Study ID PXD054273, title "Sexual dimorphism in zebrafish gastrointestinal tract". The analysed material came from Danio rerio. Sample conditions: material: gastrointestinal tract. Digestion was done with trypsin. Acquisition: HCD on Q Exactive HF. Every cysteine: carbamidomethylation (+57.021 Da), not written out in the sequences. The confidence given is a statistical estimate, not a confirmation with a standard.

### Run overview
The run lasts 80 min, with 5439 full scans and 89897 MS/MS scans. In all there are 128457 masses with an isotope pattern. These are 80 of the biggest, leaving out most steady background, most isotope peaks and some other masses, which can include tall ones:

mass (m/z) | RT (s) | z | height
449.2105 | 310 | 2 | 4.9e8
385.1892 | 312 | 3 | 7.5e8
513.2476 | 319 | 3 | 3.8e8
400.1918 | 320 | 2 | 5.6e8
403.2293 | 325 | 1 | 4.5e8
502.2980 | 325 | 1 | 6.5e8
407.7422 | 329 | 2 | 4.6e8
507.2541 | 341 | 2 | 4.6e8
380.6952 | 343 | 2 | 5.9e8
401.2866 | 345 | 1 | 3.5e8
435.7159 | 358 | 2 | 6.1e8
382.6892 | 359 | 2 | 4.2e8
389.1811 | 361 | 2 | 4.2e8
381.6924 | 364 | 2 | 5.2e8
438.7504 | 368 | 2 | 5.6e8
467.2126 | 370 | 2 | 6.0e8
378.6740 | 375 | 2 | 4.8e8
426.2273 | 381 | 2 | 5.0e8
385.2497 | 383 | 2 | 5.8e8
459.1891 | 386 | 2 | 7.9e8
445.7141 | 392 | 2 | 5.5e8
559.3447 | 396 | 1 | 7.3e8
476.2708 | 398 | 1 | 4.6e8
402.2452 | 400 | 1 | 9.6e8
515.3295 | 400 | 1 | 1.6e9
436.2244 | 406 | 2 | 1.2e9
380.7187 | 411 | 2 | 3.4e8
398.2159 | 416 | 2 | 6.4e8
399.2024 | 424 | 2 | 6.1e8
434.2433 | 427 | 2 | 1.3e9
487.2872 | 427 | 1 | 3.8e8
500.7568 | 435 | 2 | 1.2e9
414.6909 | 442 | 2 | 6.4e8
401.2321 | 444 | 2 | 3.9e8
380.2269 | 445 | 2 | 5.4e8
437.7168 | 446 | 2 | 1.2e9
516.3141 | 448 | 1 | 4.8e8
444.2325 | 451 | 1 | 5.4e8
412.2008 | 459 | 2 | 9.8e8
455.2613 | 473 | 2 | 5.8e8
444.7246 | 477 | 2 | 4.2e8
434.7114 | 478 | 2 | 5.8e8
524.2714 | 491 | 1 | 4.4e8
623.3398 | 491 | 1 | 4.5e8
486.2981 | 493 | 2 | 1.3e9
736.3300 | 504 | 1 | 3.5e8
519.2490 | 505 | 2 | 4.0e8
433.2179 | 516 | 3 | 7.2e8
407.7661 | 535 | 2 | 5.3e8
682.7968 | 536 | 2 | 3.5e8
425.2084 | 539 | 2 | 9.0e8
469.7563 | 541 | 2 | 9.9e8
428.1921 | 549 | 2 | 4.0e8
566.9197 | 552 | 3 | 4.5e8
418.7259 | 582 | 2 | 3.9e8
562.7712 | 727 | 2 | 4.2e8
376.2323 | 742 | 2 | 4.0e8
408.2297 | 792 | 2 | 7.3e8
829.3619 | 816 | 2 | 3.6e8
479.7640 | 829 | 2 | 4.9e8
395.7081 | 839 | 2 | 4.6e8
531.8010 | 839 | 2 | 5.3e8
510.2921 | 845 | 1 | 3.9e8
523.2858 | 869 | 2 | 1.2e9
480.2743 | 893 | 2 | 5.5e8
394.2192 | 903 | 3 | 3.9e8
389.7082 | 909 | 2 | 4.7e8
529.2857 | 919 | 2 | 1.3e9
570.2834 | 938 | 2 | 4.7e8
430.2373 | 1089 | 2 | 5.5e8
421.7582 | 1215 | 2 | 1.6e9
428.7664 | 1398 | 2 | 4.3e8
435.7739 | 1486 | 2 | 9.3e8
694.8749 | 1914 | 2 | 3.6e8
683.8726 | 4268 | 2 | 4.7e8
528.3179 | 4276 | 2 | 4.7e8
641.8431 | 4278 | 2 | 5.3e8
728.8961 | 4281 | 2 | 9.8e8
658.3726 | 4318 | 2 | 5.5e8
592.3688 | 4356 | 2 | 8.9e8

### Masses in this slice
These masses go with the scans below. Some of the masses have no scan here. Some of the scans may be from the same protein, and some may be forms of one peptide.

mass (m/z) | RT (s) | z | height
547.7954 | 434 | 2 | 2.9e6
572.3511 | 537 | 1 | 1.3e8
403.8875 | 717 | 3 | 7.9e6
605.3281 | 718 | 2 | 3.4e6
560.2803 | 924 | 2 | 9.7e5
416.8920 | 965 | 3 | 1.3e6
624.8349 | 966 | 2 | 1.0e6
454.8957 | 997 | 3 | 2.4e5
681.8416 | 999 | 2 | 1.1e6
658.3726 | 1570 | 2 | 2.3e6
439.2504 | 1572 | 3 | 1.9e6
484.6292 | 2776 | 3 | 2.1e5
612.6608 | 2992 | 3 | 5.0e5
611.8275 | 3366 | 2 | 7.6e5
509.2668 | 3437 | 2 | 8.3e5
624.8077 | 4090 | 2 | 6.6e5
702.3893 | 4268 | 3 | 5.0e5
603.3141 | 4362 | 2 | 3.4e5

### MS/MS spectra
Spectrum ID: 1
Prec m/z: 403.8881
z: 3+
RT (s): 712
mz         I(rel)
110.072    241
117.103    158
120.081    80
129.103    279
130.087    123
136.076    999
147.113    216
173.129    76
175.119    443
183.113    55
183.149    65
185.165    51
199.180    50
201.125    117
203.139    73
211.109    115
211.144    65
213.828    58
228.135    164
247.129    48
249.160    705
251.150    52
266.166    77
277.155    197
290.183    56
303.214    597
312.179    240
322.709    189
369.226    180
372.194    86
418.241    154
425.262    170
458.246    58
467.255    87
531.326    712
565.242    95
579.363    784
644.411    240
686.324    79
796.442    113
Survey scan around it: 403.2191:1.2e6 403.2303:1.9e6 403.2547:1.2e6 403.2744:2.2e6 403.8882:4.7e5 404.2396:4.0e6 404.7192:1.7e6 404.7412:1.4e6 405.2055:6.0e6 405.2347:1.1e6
ID: YIHSANVLHR
Reliability: 95%
Other candidates: YIHSANVIHR 5%
The I/L forms fit the peaks equally well.
Ions assigned, assuming the first:
110.072 imm. H
136.076 imm. Y
175.119 y1
249.160 a2
277.155 b2
312.179 y2
425.262 y3
458.246 y8-H2O++
467.255 y8++
686.324 b6
796.442 y7

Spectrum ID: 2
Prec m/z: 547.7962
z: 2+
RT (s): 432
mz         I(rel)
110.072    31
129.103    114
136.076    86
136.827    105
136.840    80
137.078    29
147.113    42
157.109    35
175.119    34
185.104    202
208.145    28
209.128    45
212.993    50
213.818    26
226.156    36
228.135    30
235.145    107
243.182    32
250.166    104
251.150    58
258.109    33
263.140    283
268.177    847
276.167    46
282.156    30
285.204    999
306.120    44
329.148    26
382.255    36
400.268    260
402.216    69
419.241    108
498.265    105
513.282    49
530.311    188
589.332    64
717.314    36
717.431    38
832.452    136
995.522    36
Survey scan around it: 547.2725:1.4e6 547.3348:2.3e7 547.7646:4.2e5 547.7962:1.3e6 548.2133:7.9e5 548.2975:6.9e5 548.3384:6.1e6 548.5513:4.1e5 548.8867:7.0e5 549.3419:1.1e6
ID: VYDKVQSGAK
Reliability: 99%
Ions assigned:
129.103 y1-H2O
136.076 imm. Y
147.113 y1
235.145 a2
263.140 b2
498.265 y9++
589.332 y6
717.431 y7
832.452 y8
995.522 y9

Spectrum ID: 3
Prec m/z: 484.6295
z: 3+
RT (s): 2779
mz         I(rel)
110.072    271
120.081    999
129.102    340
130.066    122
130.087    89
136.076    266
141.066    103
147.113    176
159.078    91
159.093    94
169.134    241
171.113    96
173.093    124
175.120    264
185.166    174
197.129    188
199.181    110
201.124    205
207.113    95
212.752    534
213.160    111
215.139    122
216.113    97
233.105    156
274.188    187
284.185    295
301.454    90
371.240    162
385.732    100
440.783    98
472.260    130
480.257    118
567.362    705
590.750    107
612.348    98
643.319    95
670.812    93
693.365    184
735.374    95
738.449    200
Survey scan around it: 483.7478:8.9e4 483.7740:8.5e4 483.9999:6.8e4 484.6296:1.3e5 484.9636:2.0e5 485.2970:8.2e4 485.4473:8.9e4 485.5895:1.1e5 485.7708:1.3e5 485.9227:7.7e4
ID: KALQPTVFPVVPR
Reliability: 55%
Ions assigned:
120.081 imm. F
175.120 y1
284.185 y5++
371.240 y3
567.362 y5
738.449 b7

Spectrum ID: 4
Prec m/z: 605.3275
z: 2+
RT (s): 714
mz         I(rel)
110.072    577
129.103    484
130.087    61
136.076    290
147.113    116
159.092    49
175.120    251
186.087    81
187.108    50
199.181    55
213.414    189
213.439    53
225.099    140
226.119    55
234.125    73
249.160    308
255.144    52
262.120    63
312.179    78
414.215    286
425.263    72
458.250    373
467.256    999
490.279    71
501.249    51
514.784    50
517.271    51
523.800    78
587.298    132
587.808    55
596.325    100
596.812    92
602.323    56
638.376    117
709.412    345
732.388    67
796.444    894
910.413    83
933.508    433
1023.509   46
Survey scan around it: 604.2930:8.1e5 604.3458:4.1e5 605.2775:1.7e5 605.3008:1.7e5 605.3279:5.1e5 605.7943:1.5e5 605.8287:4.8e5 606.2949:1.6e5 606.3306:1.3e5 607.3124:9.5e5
Same neutral mass as scan 1, at another charge and at about the same time. Shared peaks include scan 1's y1, y2, y3, y7 and y8++.
ID: YIHSANVLHR
Reliability: 95%
Other candidates: YIHSANVIHR 5%
The I/L forms fit the peaks equally well.
Ions assigned, assuming the first:
110.072 imm. H
136.076 imm. Y
175.120 y1
186.087 internal AN
225.099 internal HS
249.160 a2
312.179 y2
414.215 b3
425.263 y3
458.250 y8-H2O++
467.256 y8++
501.249 b4
523.800 y9++
596.325 p-H2O++
596.812 p-NH3++
638.376 y5
709.412 y6
796.444 y7
933.508 y8

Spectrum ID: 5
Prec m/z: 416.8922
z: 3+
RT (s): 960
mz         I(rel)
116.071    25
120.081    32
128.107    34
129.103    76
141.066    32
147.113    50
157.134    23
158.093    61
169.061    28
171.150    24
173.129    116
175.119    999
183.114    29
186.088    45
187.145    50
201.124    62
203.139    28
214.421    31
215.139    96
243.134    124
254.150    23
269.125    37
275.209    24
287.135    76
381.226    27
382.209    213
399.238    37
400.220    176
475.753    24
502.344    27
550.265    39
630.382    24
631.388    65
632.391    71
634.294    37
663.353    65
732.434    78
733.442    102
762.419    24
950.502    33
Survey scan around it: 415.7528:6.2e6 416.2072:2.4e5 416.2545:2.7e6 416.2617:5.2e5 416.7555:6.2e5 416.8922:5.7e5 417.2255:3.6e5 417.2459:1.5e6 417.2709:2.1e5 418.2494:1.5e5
ID: ANISTVICDKK
Reliability: 90%
Ions assigned:
129.103 y1-H2O
147.113 y1
158.093 a2
169.061 b2-NH3
186.088 b2
275.209 y2
475.753 y8++
550.265 y4
663.353 y5
762.419 y6
950.502 y8

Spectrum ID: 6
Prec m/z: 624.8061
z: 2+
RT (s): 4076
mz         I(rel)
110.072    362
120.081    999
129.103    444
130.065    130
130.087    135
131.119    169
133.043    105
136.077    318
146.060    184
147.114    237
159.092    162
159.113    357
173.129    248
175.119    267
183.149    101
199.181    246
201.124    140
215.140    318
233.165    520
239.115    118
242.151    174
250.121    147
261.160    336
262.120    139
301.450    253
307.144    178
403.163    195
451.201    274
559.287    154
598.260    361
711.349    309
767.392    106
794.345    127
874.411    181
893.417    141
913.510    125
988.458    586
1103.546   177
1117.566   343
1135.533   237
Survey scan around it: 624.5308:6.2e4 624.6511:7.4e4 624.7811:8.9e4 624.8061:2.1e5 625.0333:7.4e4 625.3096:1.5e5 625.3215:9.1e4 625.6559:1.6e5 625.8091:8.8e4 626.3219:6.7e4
ID: IFNYLFGSCK
Reliability: 99%
Ions assigned:
120.081 imm. F
129.103 y1-H2O
130.087 y1-NH3
133.043 imm. C(cam)
136.077 imm. Y
147.114 y1
233.165 a2
261.160 b2
262.120 internal FN
307.144 y2
451.201 y4
598.260 y5
711.349 y6
874.411 y7
988.458 y8
1135.533 y9

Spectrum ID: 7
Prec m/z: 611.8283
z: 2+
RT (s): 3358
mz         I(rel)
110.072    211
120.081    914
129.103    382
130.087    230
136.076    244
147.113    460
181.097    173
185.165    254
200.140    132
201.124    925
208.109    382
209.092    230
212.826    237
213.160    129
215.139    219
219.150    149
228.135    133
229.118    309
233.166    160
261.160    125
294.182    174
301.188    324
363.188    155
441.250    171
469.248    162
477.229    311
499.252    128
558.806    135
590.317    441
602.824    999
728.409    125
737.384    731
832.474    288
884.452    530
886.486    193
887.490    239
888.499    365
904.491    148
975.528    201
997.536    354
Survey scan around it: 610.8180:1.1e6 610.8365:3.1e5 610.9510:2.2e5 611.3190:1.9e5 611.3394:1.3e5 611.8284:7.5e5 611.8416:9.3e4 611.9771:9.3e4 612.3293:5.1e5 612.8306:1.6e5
ID: QPIFFINSEK
Reliability: 99%
Ions assigned:
120.081 imm. F
129.103 y1-H2O
130.087 y1-NH3
147.113 y1
200.140 internal IN-CO
208.109 b2-H2O
209.092 b2-NH3
228.135 internal IN
233.166 internal IF-CO
261.160 internal IF
363.188 y3
469.248 b4-NH3
477.229 y4
590.317 y5
602.824 p-H2O++
728.409 b6-H2O
737.384 y6
884.452 y7
997.536 y8

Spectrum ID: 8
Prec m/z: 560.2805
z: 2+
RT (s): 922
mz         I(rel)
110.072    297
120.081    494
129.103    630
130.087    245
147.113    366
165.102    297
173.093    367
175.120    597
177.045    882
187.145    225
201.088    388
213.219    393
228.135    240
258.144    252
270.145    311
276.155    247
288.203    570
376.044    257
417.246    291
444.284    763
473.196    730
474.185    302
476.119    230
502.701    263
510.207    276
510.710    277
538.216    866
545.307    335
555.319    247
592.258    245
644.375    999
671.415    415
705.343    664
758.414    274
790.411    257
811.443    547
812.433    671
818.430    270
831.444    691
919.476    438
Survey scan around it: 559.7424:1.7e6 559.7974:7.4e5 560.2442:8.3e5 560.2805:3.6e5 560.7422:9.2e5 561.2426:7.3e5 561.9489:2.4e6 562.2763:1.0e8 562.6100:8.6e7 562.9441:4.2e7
ID: AETLLDNSEK
Reliability: 99%
Ions assigned:
129.103 y1-H2O
130.087 y1-NH3
147.113 y1
173.093 a2
201.088 b2
258.144 y2-H2O
276.155 y2
592.258 y5
705.343 y6
818.430 y7
919.476 y8

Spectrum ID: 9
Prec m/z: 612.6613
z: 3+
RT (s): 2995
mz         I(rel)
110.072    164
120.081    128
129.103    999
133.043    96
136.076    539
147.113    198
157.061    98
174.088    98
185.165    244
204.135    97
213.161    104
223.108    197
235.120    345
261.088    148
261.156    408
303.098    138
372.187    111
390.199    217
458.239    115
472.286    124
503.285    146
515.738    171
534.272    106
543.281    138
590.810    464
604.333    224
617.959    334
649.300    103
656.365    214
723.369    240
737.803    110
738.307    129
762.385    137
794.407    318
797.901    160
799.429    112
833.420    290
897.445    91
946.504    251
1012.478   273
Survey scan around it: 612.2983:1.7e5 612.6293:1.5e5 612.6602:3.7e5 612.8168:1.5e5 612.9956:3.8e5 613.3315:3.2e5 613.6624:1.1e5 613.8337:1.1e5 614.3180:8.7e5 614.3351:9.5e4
ID: LKGEIDPHIALDLCNK
Reliability: 99%
Ions assigned:
110.072 imm. H
129.103 y1-H2O
133.043 imm. C(cam)
147.113 y1
261.156 y2
534.272 y4
590.810 y10++
649.300 y5
656.365 b6
762.385 y6
797.901 y14++
833.420 y7
946.504 y8

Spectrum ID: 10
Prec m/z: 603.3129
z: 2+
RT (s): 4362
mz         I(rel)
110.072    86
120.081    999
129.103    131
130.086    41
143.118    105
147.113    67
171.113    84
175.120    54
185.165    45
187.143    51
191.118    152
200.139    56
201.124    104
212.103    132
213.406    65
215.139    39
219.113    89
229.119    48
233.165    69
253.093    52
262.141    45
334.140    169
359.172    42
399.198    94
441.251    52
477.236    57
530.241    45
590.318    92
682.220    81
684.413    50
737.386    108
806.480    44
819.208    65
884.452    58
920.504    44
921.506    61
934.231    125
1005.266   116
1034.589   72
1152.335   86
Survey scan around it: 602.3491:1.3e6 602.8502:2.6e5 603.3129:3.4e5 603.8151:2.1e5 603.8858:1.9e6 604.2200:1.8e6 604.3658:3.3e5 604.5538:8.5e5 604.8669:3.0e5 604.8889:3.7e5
Against scan 7, the neutral mass is about 17.03 Da lighter. The peaks in common include that scan's y1, y4, y5, y6 and y7.
ID: (-17.03)-QPIFFINSEK
Reliability: 99%
Ions assigned:
120.081 imm. F
129.103 y1-H2O
130.086 y1-NH3
147.113 y1
477.236 y4
590.318 y5
737.386 y6
884.452 y7

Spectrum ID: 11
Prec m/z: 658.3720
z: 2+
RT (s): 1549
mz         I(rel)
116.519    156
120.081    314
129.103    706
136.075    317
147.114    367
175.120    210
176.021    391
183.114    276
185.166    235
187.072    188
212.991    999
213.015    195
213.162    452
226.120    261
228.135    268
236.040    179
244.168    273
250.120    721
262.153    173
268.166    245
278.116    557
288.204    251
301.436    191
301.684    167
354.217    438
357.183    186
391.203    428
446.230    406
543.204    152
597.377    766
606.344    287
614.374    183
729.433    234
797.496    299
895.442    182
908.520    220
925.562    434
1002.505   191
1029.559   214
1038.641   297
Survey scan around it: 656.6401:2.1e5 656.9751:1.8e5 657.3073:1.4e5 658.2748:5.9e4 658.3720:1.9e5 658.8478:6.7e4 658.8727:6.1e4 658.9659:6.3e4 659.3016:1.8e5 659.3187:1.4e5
ID: NYLQSLPQKPK
Reliability: 99%
Ions assigned:
129.103 y1-H2O
136.075 imm. Y
147.114 y1
244.168 y2
250.120 a2
278.116 b2
354.217 internal PQK
391.203 b3
597.377 y5
797.496 y7
908.520 y8-NH3
925.562 y8
1038.641 y9

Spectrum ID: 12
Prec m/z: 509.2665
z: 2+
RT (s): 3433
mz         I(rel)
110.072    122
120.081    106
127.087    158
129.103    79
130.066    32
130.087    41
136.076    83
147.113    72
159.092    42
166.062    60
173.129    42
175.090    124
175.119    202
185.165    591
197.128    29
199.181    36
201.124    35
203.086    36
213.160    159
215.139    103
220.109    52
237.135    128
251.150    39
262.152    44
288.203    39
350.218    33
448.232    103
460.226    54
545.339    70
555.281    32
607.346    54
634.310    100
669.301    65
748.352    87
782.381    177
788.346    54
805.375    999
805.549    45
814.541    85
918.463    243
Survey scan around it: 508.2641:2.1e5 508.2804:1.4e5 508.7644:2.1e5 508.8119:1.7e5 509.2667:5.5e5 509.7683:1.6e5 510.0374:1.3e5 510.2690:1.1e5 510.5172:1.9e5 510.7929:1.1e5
ID: VLGNWWSR
Reliability: 99%
Ions assigned:
159.092 imm. W
175.119 y1
185.165 a2
213.160 b2
262.152 y2
448.232 y3
634.310 y4
748.352 y5
788.346 y6-NH3
805.375 y6
918.463 y7

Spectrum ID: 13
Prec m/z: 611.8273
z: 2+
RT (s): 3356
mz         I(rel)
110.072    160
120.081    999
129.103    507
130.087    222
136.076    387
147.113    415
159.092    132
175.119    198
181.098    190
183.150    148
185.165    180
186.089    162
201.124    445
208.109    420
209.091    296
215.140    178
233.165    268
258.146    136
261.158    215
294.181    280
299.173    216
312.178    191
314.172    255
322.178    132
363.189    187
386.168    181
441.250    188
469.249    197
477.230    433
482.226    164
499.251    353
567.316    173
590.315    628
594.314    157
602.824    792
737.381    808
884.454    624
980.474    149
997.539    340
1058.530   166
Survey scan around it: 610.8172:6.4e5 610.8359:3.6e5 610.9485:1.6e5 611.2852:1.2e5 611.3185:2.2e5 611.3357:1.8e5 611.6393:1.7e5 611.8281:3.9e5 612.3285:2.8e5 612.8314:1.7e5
The same precursor as scan 7 and at about the same time. Recurring here: that scan's y1, y3, y4, y5, y6, y7 and y8.
ID: QPIFFINSEK
Reliability: 99%
Ions assigned:
120.081 imm. F
129.103 y1-H2O
130.087 y1-NH3
147.113 y1
208.109 b2-H2O
209.091 b2-NH3
233.165 internal IF-CO
258.146 y2-H2O
261.158 internal IF
322.178 b3-NH3
363.189 y3
469.249 b4-NH3
477.230 y4
590.315 y5
602.824 p-H2O++
737.381 y6
884.454 y7
997.539 y8
1058.530 b9-H2O

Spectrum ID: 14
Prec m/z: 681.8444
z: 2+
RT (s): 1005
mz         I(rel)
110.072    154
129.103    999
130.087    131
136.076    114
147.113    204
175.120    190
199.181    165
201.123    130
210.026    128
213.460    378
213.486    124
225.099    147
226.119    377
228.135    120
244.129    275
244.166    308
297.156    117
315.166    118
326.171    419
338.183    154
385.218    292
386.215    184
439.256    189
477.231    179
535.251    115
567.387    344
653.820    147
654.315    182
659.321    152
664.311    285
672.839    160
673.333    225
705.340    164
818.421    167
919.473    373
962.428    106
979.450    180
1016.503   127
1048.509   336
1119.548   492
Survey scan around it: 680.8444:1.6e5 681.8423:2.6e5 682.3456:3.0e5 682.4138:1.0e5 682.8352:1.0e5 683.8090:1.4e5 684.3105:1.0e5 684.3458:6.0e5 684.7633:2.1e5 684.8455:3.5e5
Against scan 8, the neutral mass is about 243.13 Da heavier. Recurring here: that scan's y1, y6, y7 and y8.
ID: DKAETLLDNSEK
Reliability: 99%
Ions assigned:
129.103 y1-H2O
130.087 y1-NH3
147.113 y1
226.119 b2-H2O
244.129 b2
297.156 b3-H2O
315.166 b3
386.215 b7++
477.231 y4
672.839 p-H2O++
673.333 p-NH3++
705.340 y6
818.421 y7
919.473 y8
1048.509 y9
1119.548 y10

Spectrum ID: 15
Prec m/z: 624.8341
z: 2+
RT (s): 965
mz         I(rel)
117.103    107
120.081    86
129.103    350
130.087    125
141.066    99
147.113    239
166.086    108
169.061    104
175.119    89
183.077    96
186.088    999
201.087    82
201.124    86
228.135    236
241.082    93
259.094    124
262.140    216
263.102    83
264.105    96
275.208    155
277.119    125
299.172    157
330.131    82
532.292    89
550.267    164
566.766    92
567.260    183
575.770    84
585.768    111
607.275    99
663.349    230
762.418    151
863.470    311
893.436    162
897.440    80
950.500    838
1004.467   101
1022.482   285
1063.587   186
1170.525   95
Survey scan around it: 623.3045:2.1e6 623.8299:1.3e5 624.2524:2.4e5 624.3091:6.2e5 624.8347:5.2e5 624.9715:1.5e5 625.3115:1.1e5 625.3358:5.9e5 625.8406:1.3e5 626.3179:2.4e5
The same neutral mass as scan 5, in a different charge state and at about the same time. Recurring here: that scan's b2, y1, y2, y4, y5, y6 and y8.
ID: ANISTVICDKK
Reliability: 99%
Ions assigned:
129.103 y1-H2O
130.087 y1-NH3
147.113 y1
169.061 b2-NH3
186.088 b2
201.124 internal IS
228.135 internal NI
275.208 y2
299.172 b3
532.292 y9++
550.267 y4
663.349 y5
762.418 y6
863.470 y7
950.500 y8
1063.587 y9

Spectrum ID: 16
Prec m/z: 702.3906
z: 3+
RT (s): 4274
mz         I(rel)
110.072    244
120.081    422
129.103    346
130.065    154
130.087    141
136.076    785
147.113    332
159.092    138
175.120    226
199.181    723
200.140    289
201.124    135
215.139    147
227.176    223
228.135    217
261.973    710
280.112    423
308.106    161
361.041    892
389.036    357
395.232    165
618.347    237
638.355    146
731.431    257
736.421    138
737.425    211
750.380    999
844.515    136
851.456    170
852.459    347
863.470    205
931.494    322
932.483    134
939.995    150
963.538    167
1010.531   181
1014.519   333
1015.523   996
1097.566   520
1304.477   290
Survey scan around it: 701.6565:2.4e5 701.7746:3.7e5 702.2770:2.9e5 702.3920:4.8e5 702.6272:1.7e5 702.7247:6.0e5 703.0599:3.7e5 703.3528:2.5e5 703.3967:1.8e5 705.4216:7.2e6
ID: LIQTDHPQISQIIAASLEK
Reliability: 90%
Ions assigned:
110.072 imm. H
129.103 y1-H2O
130.087 y1-NH3
147.113 y1
199.181 a2
227.176 b2
618.347 y6
731.431 y7
844.515 y8
931.494 y17-NH3++
939.995 y17++

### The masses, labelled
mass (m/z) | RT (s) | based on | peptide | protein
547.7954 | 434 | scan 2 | VYDKVQSGAK | acsl5
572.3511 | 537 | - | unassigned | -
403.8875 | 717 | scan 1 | YIHSANVLHR | mapk3
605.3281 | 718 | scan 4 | YIHSANVLHR | mapk3
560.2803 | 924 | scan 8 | AETLLDNSEK | acsl5
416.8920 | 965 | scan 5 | ANISTVICDKK | acsl5
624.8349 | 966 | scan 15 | ANISTVICDKK | acsl5
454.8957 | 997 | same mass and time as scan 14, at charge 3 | DKAETLLDNSEK | acsl5
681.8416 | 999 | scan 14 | DKAETLLDNSEK | acsl5
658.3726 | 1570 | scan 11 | NYLQSLPQKPK | mapk3
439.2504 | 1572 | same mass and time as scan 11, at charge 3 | NYLQSLPQKPK | mapk3
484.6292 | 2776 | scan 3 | KALQPTVFPVVPR (uncertain) | acsl5, if the peptide is right
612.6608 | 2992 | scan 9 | LKGEIDPHIALDLCNK | pla2g7
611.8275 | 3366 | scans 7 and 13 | QPIFFINSEK | pla2g7
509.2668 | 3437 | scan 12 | VLGNWWSR | herc4
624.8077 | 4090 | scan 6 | IFNYLFGSCK | pla2g7
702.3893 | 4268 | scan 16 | LIQTDHPQISQIIAASLEK | herc4
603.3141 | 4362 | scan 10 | (-17.03)-QPIFFINSEK | pla2g7

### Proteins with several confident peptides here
- Scans 1, 4 and 11: 2 peptides of Mitogen-activated protein kinase 3 isoform X1 (mapk3, A0AC58IIH5). These scans cover residues 170-179 and 293-303 of its 392 residues.
- Scans 2, 5, 8, 14 and 15: 4 peptides of Long-chain-fatty-acid--CoA ligase 5 isoform X1 (acsl5, A0AC58GVC4). These scans cover residues 178-200 and 358-367 of its 681 residues. Scan 3 may belong here too.
- Scans 6, 7, 9, 10 and 13: 3 peptides of Platelet-activating factor acetylhydrolase (pla2g7, Q5RHM0). These scans cover residues 119-128, 327-336 and 386-401 of its 444 residues.
- Scans 12 and 16: 2 peptides of HECT and RLD domain-containing E3 ubiquitin protein ligase 4 (herc4, E7F700). These scans cover residues 471-489 and 544-551 of its 1052 residues.